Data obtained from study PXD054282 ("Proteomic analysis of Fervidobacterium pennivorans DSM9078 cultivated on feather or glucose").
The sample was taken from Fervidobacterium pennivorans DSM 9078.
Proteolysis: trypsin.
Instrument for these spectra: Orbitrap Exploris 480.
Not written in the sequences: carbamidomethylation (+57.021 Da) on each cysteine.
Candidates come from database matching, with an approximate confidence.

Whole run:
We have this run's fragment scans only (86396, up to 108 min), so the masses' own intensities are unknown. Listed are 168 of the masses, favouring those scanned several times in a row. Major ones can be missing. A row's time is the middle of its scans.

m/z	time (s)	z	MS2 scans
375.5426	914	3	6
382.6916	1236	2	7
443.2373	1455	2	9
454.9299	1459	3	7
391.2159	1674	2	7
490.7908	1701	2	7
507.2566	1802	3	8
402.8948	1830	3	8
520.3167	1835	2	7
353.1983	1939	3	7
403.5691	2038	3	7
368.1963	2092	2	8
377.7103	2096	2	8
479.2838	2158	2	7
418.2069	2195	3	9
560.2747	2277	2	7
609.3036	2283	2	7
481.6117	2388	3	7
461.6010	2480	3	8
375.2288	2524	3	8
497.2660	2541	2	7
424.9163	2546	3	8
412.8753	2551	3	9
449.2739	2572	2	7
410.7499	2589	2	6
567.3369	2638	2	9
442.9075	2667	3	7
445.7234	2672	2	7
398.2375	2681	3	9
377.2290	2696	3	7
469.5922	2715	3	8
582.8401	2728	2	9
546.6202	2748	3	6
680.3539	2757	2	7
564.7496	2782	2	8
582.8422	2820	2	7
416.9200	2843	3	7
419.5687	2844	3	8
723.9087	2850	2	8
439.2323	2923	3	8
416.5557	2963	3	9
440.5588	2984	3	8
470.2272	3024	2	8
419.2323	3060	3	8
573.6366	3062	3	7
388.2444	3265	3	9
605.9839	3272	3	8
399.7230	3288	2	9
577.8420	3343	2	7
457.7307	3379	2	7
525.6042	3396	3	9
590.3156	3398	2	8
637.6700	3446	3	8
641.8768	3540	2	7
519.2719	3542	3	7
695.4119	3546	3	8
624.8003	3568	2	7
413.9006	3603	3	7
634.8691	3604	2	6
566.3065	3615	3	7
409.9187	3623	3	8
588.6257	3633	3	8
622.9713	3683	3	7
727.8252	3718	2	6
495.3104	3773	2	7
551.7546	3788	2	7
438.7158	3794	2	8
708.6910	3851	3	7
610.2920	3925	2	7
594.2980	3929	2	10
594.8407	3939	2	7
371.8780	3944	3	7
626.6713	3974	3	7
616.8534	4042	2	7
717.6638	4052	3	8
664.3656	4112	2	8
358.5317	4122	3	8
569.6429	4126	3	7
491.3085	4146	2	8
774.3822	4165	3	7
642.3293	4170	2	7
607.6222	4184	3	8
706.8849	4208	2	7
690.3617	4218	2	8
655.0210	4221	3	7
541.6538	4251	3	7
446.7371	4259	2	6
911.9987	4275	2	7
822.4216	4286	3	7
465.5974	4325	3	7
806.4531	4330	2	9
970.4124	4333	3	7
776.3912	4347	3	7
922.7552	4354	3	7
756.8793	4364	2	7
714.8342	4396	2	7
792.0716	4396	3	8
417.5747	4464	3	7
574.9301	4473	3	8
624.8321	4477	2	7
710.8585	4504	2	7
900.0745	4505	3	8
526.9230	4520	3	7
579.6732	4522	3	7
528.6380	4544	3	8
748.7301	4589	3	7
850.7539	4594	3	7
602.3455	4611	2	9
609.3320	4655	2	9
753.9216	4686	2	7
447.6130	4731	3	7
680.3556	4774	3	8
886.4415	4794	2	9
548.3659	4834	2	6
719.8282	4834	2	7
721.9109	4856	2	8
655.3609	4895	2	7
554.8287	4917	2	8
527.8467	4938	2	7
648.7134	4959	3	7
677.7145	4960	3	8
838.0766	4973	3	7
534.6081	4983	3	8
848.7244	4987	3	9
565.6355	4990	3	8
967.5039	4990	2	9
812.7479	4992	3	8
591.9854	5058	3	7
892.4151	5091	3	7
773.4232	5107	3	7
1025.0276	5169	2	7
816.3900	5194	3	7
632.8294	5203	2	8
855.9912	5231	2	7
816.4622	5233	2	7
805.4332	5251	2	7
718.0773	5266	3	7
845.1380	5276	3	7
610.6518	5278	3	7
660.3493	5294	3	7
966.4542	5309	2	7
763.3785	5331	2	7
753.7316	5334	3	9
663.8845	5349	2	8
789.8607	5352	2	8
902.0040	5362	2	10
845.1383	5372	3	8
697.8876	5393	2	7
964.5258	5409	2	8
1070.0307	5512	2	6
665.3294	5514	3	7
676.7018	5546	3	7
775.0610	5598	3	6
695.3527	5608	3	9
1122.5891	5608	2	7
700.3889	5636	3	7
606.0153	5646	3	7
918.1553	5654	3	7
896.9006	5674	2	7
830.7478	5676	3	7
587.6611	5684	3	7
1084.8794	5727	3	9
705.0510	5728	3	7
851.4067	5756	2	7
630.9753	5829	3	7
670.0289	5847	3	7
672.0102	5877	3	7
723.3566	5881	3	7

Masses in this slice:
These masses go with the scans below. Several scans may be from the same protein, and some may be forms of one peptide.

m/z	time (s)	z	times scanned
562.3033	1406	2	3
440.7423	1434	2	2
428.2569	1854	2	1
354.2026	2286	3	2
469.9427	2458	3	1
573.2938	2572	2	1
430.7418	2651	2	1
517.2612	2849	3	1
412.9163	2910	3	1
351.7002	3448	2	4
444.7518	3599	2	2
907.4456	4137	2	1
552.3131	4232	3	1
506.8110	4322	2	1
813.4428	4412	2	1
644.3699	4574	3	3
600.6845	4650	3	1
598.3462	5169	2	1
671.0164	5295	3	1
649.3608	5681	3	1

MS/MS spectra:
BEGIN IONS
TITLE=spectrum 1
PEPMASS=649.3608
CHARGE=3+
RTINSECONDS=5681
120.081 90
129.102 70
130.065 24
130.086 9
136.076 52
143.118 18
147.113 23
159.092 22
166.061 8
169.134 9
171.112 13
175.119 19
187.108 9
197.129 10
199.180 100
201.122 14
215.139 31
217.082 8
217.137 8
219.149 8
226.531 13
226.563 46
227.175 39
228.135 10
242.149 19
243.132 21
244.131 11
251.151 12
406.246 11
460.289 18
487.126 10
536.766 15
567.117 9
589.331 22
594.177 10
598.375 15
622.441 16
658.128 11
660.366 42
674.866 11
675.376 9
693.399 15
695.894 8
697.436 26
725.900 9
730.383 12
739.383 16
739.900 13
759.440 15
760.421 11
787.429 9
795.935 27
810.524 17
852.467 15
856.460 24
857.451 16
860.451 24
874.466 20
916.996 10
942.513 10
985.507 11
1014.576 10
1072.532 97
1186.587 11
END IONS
Peptide: not identified

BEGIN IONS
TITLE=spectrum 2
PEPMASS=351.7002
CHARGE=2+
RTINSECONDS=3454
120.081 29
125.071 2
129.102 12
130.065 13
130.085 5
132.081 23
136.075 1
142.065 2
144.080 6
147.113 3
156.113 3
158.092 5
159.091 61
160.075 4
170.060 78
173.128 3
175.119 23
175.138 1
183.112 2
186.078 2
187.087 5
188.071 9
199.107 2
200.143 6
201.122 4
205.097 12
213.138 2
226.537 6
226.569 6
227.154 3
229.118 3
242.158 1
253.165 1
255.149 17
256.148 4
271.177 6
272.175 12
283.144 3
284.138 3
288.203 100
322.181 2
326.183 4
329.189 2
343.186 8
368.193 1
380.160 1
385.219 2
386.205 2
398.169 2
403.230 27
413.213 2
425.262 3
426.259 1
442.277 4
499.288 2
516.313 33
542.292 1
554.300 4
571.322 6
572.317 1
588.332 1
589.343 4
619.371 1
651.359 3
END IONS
Peptide: no reliable match

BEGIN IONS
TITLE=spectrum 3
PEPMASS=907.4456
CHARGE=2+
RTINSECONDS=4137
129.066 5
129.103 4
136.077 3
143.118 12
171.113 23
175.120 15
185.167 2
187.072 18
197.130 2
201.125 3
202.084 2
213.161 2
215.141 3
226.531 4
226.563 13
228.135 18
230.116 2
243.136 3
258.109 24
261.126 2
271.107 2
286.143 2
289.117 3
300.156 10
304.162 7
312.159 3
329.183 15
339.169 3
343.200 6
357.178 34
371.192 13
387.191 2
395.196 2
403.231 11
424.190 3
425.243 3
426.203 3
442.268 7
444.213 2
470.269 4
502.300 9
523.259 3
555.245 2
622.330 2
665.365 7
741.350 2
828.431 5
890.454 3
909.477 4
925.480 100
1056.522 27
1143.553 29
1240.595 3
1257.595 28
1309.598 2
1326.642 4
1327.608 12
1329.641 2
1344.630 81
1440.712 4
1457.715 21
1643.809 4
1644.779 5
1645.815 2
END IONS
Peptide: no reliable match

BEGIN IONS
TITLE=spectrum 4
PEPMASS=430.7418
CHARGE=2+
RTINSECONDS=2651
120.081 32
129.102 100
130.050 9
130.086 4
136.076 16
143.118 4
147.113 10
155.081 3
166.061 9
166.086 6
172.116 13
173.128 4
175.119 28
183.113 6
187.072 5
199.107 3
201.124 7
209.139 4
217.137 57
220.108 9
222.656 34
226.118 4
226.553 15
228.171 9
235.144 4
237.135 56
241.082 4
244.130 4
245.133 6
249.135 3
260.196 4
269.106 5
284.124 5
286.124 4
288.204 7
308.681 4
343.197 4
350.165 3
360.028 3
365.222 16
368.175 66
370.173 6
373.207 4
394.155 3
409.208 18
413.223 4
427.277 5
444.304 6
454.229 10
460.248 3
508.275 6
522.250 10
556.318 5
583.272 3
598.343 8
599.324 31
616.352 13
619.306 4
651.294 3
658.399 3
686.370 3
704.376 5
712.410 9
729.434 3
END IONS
Peptide: MIGDLRR
Probability correct: 90%
Alternatives: nothing close
Peaks accounted for: 175.12 y1; 217.14 a2; 245.13 b2; 308.68 y5++; 365.22 y6++; 427.28 y3-NH3; 444.30 y3; 598.34 y5-H2O; 599.32 y5-NH3; 616.35 y5; 686.37 b6; 712.41 y6-NH3; 729.43 y6

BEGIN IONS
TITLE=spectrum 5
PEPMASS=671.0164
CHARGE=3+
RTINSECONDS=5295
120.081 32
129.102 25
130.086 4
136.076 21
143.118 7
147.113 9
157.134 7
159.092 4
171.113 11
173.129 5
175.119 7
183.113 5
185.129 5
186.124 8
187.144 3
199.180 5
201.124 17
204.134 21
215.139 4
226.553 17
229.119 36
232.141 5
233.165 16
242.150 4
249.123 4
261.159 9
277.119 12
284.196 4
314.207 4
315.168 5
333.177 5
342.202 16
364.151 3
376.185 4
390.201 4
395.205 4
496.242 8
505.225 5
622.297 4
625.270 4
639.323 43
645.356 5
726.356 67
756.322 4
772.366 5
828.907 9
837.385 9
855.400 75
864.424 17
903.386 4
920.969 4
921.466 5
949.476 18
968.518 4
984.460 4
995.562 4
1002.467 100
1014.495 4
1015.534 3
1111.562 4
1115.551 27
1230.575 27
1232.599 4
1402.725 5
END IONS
Peptide: IGIALNRLEQFMEYEGK
Probability correct: 99%
Alternatives: nothing close
Peaks accounted for: 120.08 imm F; 129.10 y1-H2O; 130.09 y1-NH3; 136.08 imm Y; 143.12 a2; 147.11 y1; 171.11 b2; 186.12 y2-H2O; 204.13 y2; 242.15 int. GIA; 284.20 b3; 315.17 y3-H2O; 333.18 y3; 496.24 y4; 756.32 y6; 772.37 y12++; 828.91 y13++; 864.42 y14++; 903.39 y7; 920.97 y15++; 921.47 y15++ isotope; 949.48 y16++

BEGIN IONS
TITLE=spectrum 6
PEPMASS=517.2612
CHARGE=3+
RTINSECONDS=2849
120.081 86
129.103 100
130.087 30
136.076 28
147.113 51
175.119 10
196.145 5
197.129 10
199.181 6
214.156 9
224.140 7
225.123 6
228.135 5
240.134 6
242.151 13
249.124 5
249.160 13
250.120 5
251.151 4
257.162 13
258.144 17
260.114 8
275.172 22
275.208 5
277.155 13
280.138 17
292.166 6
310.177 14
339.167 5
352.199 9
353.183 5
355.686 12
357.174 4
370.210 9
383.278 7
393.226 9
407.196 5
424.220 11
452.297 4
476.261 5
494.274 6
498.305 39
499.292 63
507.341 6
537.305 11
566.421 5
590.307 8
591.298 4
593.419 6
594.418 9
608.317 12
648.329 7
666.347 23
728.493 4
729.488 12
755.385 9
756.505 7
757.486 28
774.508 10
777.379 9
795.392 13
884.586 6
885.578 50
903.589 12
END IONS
Peptide: AAHITNFEELNYK
Probability correct: 99%
Alternatives: nothing close
Peaks accounted for: 120.08 imm F; 129.10 y1-H2O; 130.09 y1-NH3; 136.08 imm Y; 147.11 y1; 280.14 b3; 292.17 y2-H2O; 310.18 y2; 352.20 int. HIT; 393.23 b4; 407.20 y3-NH3; 424.22 y3; 476.26 b5-H2O; 494.27 b5; 537.31 y4; 590.31 b6-H2O; 608.32 b6; 666.35 y5; 755.39 b7; 777.38 y6-H2O; 795.39 y6

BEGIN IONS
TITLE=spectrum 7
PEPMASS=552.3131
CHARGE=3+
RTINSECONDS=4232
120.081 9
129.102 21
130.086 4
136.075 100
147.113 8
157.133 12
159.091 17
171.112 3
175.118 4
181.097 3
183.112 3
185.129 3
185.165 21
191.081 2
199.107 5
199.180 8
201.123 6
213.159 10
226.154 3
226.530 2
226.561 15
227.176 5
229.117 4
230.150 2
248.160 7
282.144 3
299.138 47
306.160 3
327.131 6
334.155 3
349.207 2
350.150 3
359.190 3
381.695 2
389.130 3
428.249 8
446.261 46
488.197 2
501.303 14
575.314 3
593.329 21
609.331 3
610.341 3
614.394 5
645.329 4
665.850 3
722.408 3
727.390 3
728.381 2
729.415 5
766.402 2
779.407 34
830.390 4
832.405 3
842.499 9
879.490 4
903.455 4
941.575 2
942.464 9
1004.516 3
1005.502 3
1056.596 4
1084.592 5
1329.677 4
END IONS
Peptide: VLIDGTDVLDIPKEK
Probability correct: 99%
Alternatives: nothing close
Peaks accounted for: 129.10 y1-H2O; 130.09 y1-NH3; 147.11 y1; 185.17 a2; 213.16 b2; 501.30 y4; 614.39 y5; 729.42 y6; 842.50 y7; 941.58 y8; 1056.60 y9; 1329.68 y12
Probable second peptide in the scan: YYWFPTTK, charge 2, m/z 553.27; its peaks: 248.16 y2; 327.13 b2; 349.21 y3; 446.26 y4; 593.33 y5; 779.41 y6

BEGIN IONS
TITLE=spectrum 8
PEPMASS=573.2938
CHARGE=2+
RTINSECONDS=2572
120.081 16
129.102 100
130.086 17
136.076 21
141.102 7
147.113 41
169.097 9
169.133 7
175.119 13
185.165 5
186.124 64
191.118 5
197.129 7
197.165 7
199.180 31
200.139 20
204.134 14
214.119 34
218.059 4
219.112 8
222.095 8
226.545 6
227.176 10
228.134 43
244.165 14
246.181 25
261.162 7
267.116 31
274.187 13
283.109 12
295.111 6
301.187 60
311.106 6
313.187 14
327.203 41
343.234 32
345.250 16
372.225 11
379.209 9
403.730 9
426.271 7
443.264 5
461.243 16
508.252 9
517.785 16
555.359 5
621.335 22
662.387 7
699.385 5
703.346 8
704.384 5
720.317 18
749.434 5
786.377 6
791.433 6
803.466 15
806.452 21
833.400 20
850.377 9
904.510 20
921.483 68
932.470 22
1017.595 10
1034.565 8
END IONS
Peptide: NVVLGCMQPK
Probability correct: 99%
Alternatives: nothing close
Peaks accounted for: 129.10 y1-H2O; 130.09 y1-NH3; 147.11 y1; 186.12 a2; 214.12 b2; 244.17 y2; 313.19 b3; 372.23 y3; 426.27 b4; 720.32 y6; 833.40 y7; 932.47 y8
Probable second peptide in the scan: KLLEYGVPVK, charge 2, m/z 573.35; its peaks: 246.18 y2; 343.23 y3; 662.39 y6; 791.43 y7; 803.47 b7; 904.51 y8; 1017.60 y9

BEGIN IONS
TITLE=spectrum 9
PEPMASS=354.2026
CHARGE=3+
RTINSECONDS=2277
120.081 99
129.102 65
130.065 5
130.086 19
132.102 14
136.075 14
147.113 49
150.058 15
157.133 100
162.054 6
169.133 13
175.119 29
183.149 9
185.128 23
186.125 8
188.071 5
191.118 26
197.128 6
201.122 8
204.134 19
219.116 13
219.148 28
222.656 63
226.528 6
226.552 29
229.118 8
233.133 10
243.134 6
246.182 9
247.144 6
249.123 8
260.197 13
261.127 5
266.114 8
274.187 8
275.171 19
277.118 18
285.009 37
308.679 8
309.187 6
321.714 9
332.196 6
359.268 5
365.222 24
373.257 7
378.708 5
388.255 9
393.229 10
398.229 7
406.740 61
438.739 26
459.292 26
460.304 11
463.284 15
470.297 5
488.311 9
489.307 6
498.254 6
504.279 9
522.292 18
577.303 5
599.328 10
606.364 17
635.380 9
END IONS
Against scan 4, this peptide measures about 200.12 Da heavier. Recurring here: scan 4's y1, y5++ and y6++.
Peptide: ALM(ox)IGDLRR
Probability correct: 99%
Alternatives: nothing close
Peaks accounted for: 157.13 a2; 175.12 y1; 185.13 b2; 222.66 y3++; 308.68 y5++; 365.22 y6++; 406.74 y7-CH4SO++; 438.74 y7++; 599.33 y5-NH3

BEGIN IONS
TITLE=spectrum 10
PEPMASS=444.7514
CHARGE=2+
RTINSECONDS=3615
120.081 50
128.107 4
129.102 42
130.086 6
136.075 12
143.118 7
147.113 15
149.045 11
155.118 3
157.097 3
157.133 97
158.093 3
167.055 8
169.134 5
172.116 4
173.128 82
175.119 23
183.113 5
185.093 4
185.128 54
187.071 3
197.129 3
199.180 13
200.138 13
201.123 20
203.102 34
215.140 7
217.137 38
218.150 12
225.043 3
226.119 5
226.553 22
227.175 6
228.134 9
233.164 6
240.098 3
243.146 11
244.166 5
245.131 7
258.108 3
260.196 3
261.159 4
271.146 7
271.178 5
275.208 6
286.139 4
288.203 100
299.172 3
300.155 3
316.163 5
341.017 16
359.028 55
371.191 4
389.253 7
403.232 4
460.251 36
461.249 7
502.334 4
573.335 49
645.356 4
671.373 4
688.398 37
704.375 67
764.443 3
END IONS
Peptide: ALMIGDLR
Probability correct: 99%
Alternatives: nothing close
Peaks accounted for: 157.13 a2; 158.09 y1-NH3; 175.12 y1; 185.13 b2; 217.14 int. LM-CO; 245.13 int. LM; 271.18 y2-NH3; 286.14 int. IGD; 288.20 y2; 403.23 y3; 460.25 y4; 573.34 y5; 704.38 y6

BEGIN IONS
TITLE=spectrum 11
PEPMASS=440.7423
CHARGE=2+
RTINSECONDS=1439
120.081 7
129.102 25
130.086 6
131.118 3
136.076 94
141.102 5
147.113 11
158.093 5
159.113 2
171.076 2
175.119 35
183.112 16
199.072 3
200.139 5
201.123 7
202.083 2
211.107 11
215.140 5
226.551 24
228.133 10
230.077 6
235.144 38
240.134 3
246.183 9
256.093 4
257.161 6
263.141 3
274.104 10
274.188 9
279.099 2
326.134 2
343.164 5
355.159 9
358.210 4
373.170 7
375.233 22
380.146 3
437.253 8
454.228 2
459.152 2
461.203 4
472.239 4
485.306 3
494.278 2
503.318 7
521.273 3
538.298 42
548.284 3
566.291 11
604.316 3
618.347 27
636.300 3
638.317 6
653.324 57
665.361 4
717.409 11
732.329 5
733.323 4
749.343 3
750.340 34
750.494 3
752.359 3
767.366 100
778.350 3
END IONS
Peptide: YVDGTVVK
Probability correct: 98%
Alternatives: nothing close
Peaks accounted for: 129.10 y1-H2O; 130.09 y1-NH3; 136.08 imm Y; 147.11 y1; 215.14 y4-NH3++; 235.14 a2; 246.18 y2; 256.09 int. DGT-H2O; 263.14 b2; 274.10 int. DGT; 373.17 int. VDGT; 485.31 y5-H2O; 503.32 y5; 618.35 y6; 717.41 y7
Probable second peptide in the scan: INDYTVR, charge 2, m/z 440.73; its peaks: 175.12 y1; 228.13 b2; 274.19 y2; 343.16 b3; 375.23 y3; 538.30 y4; 653.32 y5; 767.37 y6

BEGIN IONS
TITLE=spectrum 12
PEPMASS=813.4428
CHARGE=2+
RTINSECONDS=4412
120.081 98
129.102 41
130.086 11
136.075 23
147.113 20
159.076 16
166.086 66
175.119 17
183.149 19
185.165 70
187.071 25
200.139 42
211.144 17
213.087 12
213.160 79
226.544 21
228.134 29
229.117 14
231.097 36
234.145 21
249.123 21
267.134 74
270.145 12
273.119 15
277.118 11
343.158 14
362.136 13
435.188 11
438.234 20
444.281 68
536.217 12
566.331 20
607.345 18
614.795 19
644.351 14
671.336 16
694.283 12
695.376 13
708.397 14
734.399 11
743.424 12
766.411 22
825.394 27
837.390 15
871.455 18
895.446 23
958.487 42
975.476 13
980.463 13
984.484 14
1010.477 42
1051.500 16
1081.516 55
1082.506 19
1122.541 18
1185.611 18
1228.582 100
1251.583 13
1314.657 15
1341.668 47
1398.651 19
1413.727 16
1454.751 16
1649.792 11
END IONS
Peptide: IVVENLSYTYPLSK
Probability correct: 99%
Alternatives: nothing close
Peaks accounted for: 129.10 y1-H2O; 130.09 y1-NH3; 136.08 imm Y; 147.11 y1; 185.17 a2; 213.16 b2; 234.15 y2; 343.16 int. VEN; 444.28 y4; 607.35 y5; 708.40 y6; 871.46 y7; 958.49 y8; 1185.61 y10; 1314.66 y11; 1413.73 y12

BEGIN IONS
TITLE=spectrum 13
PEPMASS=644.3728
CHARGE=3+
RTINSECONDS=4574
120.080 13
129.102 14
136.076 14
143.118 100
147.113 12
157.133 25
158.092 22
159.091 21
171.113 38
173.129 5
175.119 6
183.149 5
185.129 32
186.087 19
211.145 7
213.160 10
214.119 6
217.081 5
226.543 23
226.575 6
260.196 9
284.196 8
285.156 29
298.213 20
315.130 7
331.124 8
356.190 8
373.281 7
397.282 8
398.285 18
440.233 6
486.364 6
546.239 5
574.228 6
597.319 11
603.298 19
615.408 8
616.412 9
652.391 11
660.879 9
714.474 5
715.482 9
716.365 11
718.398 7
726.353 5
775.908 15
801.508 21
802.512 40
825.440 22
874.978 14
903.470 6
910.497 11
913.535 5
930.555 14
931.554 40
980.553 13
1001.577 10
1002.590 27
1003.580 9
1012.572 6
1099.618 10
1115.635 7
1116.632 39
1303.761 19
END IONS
Peptide: not identified
Seems to contain ions of: AVNAESVELLLK, charge 2, m/z 643.37; its peaks: 147.11 y1; 171.11 b2; 260.20 y2; 285.16 b3; 356.19 b4; 373.28 y3; 486.36 y4; 615.41 y5; 714.47 y6; 801.51 y7; 930.56 y8; 1115.64 y10

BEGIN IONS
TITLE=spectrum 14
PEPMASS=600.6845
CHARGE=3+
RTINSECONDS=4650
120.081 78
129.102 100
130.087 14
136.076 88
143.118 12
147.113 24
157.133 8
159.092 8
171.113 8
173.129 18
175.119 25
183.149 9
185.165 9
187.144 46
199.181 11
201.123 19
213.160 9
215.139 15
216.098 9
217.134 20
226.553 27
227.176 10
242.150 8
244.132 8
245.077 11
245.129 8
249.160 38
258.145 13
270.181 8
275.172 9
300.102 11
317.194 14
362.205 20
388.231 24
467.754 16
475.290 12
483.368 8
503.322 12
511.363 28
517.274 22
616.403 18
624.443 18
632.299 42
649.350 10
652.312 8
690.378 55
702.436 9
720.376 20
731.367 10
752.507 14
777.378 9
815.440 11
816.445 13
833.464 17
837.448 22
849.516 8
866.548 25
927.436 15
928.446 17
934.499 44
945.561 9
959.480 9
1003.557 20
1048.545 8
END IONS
Peptide: KIGLVLQNPFSQISGAK
Probability correct: 99%
Alternatives: nothing close
Peaks accounted for: 120.08 imm F; 129.10 y1-H2O; 130.09 y1-NH3; 147.11 y1; 201.12 y2-NH3; 216.10 int. SGA; 258.15 y3-NH3; 270.18 int. GLV; 275.17 y3; 362.21 y4; 467.75 y9++; 475.29 y5; 483.37 a5; 511.36 b5; 624.44 b6; 690.38 y7; 752.51 b7; 837.45 y8; 849.52 b8-NH3; 866.55 b8; 934.50 y9; 1048.55 y10

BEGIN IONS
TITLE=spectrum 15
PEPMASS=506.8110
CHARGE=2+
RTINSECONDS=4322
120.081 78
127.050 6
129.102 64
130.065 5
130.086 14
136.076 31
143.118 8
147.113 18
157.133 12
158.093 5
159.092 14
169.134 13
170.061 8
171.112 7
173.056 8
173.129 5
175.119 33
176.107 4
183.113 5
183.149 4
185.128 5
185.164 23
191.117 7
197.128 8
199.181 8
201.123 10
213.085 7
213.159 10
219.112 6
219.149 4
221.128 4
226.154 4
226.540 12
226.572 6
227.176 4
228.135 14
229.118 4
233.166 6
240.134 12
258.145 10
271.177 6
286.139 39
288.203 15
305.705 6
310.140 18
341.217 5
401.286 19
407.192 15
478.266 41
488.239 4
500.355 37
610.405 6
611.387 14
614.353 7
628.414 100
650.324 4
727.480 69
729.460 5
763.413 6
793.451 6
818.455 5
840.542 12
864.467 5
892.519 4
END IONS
Peptide: GDIVQVLIR
Probability correct: 99%
Alternatives: nothing close
Peaks accounted for: 158.09 y1-NH3; 173.06 b2; 175.12 y1; 258.15 a3; 271.18 y2-NH3; 286.14 b3; 288.20 y2; 341.22 int. IVQ; 401.29 y3; 500.36 y4; 611.39 y5-NH3; 628.41 y5; 727.48 y6

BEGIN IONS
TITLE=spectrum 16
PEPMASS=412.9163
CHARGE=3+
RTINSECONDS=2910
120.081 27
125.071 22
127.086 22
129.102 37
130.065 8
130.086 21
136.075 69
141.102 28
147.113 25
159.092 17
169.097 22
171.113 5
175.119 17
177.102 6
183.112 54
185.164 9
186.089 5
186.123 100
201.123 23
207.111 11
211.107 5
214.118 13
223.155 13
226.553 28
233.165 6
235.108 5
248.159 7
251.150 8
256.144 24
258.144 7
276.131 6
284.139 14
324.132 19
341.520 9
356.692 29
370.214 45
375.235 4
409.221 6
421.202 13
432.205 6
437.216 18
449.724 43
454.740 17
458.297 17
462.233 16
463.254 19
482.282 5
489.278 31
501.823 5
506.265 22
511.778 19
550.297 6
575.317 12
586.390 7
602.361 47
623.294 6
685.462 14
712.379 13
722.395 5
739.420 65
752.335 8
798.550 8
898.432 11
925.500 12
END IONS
Peptide: YAGFIVKPITK
Probability correct: 99%
Alternatives: nothing close
Peaks accounted for: 120.08 imm F; 129.10 y1-H2O; 130.09 y1-NH3; 136.08 imm Y; 147.11 y1; 207.11 a2; 235.11 b2; 248.16 y2; 458.30 y4; 501.82 y9++; 586.39 y5; 685.46 y6; 798.55 y7
Probable second peptide in the scan: NVPWHINSIR, charge 3, m/z 412.56; its peaks: 175.12 y1; 214.12 b2; 375.24 y3; 489.28 y4; 602.36 y5; 739.42 y6; 925.50 y7

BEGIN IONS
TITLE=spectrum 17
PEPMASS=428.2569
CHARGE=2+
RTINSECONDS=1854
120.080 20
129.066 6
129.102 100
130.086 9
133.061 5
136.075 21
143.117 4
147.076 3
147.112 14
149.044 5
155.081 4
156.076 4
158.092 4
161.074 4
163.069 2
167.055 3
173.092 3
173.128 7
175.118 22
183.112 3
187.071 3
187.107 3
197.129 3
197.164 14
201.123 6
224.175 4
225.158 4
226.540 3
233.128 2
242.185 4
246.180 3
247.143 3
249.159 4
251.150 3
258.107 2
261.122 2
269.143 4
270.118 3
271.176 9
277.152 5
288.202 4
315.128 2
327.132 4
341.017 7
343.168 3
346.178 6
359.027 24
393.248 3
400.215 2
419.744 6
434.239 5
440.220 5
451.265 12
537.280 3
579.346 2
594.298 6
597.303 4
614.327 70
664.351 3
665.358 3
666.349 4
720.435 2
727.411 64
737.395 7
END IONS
Peptide: none found

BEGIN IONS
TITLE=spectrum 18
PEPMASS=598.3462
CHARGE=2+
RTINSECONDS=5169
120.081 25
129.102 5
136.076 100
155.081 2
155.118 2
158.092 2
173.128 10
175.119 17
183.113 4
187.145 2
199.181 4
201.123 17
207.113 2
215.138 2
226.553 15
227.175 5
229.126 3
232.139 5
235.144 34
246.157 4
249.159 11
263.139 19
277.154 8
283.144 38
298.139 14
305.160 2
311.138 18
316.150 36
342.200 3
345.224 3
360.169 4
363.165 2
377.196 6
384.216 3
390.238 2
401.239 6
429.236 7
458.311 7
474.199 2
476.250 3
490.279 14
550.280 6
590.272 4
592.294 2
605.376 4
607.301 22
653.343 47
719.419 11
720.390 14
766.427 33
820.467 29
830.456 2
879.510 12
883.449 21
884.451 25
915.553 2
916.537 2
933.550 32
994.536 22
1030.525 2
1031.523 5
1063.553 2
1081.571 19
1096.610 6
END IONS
Peptide: VYLTNFLIGR
Probability correct: 99%
Alternatives: nothing close
Peaks accounted for: 120.08 imm F; 136.08 imm Y; 158.09 y1-NH3; 175.12 y1; 232.14 y2; 235.14 a2; 263.14 b2; 345.22 y3; 363.17 int. TNF; 458.31 y4; 476.25 int. LTNF; 605.38 y5; 719.42 y6; 820.47 y7; 933.55 y8; 1096.61 y9
Probable second peptide in the scan: LSDLLYIMAR, charge 2, m/z 597.83; its peaks: 201.12 b2; 246.16 y2; 316.15 b3; 377.20 y3; 429.24 b4; 490.28 y4; 653.34 y5; 766.43 y6; 879.51 y7; 994.54 y8; 1081.57 y9

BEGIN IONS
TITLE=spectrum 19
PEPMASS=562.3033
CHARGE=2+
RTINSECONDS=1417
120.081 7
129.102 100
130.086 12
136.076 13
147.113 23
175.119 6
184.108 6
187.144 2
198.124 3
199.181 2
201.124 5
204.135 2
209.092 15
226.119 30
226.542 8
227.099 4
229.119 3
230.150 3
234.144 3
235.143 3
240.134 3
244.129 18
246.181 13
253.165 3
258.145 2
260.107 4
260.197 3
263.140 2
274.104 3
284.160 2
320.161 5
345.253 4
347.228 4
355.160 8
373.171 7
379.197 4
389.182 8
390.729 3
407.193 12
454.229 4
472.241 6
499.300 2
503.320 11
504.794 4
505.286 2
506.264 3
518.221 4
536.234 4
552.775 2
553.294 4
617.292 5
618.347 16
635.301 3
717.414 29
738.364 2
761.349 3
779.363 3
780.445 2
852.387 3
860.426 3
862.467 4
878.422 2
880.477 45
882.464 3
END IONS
Against scan 11, this peptide measures about 243.12 Da heavier. Recurring here: that scan's y1, y2, y5, y6 and y7. Shifted by that mass: scan 11's b2 to 506.26 (b4 here).
Peptide: DKYVDGTVVK
Probability correct: 99%
Alternatives: nothing close
Peaks accounted for: 129.10 y1-H2O; 130.09 y1-NH3; 136.08 imm Y; 147.11 y1; 201.12 int. TV; 226.12 b2-H2O; 235.14 int. YV-CO; 240.13 int. GTV-H2O; 244.13 b2; 246.18 y2; 258.15 int. GTV; 263.14 int. YV; 274.10 int. DGT; 345.25 y3; 373.17 int. VDGT; 379.20 a3; 389.18 b3-H2O; 407.19 b3; 503.32 y5; 504.79 y9++; 506.26 b4; 553.29 prec-H2O++; 618.35 y6; 717.41 y7; 761.35 b7-H2O; 779.36 b7; 862.47 y8-H2O; 878.42 b8; 880.48 y8

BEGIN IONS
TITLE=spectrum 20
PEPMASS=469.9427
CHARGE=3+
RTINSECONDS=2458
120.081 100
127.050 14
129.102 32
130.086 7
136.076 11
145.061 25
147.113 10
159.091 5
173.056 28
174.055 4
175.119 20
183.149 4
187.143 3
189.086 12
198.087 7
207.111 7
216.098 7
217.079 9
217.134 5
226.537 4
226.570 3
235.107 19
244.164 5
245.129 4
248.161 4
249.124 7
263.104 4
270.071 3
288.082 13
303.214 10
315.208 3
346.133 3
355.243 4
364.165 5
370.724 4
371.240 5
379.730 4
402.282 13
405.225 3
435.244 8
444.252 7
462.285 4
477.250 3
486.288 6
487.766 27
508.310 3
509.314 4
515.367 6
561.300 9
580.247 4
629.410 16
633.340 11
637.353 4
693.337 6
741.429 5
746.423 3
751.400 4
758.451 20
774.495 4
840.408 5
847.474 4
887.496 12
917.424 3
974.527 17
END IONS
Peptide: KVPHVTIGVLCGK
Probability correct: 90%
Alternatives: nothing close
Peaks accounted for: 129.10 y1-H2O; 130.09 y1-NH3; 147.11 y1; 364.17 y3; 379.73 b7-NH3++; 462.29 b4; 477.25 y4; 633.34 y6; 746.42 y7; 758.45 b7-NH3; 847.47 y8
Probable second peptide in the scan: DGDFSEENLVKR, charge 3, m/z 470.23; its peaks: 173.06 b2; 175.12 y1; 288.08 b3; 303.21 y2; 402.28 y3; 515.37 y4; 629.41 y5; 887.50 y7; 974.53 y8

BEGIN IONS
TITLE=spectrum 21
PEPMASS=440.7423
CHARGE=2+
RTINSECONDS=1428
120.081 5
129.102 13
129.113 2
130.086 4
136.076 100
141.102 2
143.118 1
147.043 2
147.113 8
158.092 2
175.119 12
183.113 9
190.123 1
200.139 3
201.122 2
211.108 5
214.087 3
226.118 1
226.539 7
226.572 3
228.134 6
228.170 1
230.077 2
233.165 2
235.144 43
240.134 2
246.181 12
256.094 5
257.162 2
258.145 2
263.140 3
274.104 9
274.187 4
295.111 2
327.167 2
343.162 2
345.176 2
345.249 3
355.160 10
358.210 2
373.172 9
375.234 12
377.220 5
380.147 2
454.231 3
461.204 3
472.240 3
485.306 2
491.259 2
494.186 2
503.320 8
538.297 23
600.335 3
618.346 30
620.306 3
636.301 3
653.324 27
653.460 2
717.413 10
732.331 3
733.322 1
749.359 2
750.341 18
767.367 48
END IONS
Same precursor as scan 11 and at about the same time. The peaks in common include that scan's b2, y1, y2, y5, y6 and y7.
Peptide: YVDGTVVK
Probability correct: 99%
Alternatives: nothing close
Peaks accounted for: 129.10 y1-H2O; 130.09 y1-NH3; 136.08 imm Y; 147.11 y1; 183.11 int. TV-H2O; 201.12 int. TV; 228.17 y2-H2O; 235.14 a2; 240.13 int. GTV-H2O; 246.18 y2; 256.09 int. DGT-H2O; 258.15 int. GTV; 263.14 b2; 274.10 int. DGT; 345.25 y3; 373.17 int. VDGT; 485.31 y5-H2O; 503.32 y5; 600.34 y6-H2O; 618.35 y6; 717.41 y7
Probable second peptide in the scan: INDYTVR, charge 2, m/z 440.73; its peaks: 175.12 y1; 228.13 b2; 274.19 y2; 343.16 b3; 375.23 y3; 538.30 y4; 653.32 y5; 767.37 y6

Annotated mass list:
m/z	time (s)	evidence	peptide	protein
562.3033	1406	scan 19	DKYVDGTVVK	gcvT
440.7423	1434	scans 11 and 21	YVDGTVVK	gcvT
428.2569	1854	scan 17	no label	-
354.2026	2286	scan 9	ALM(ox)IGDLRR	Acyltransferase 3 domain-containing protein (H9UEG5)
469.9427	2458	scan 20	KVPHVTIGVLCGK	Biotin synthetase-like uncharacterized protein (H9UEP4)
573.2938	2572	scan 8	NVVLGCMQPK	Biotin synthetase-like uncharacterized protein (H9UEP4)
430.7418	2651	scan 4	MIGDLRR	Acyltransferase 3 domain-containing protein (H9UEG5)
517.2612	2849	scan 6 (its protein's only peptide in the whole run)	AAHITNFEELNYK	Large conductance mechanosensitive channel protein (H9UBD1) (rests on one peptide)
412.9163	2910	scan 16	YAGFIVKPITK	Biotin synthetase-like uncharacterized protein (H9UEP4)
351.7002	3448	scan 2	no label	-
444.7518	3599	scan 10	ALMIGDLR	Acyltransferase 3 domain-containing protein (H9UEG5)
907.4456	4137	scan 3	no label	-
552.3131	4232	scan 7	VLIDGTDVLDIPKEK	ABC-type cobalt transport system, ATPase component (H9UE01)
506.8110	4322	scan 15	GDIVQVLIR	gcvT
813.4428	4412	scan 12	IVVENLSYTYPLSK	ABC-type cobalt transport system, ATPase component (H9UE01)
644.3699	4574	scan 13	no label	-
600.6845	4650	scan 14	KIGLVLQNPFSQISGAK	ABC-type cobalt transport system, ATPase component (H9UE01)
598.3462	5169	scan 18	VYLTNFLIGR	Acyltransferase 3 domain-containing protein (H9UEG5)
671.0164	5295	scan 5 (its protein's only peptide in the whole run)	IGIALNRLEQFMEYEGK	Uncharacterized protein (H9UBN3) (rests on one peptide)
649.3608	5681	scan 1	no label	-

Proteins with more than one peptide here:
- Scans 4, 9, 10 and 18: 4 peptides of Acyltransferase 3 domain-containing protein (Ferpe_1858, H9UEG5). These scans cover residues 98-107 and 319-327 of its 331 residues.
- Scans 7, 12 and 14: 3 peptides of ABC-type cobalt transport system, ATPase component (Ferpe_1686, H9UE01). These scans cover residues 8-21, 71-85 and 89-105 of its 290 residues.
- Scans 8, 16 and 20: 3 peptides of Biotin synthetase-like uncharacterized protein (Ferpe_1938, H9UEP4). These scans cover residues 142-154, 209-218 and 232-242 of its 255 residues.
- Scans 11, 15, 19 and 21: 3 peptides of Aminomethyltransferase (gcvT, H9UCE8). These scans cover residues 425-443 of its 455 residues.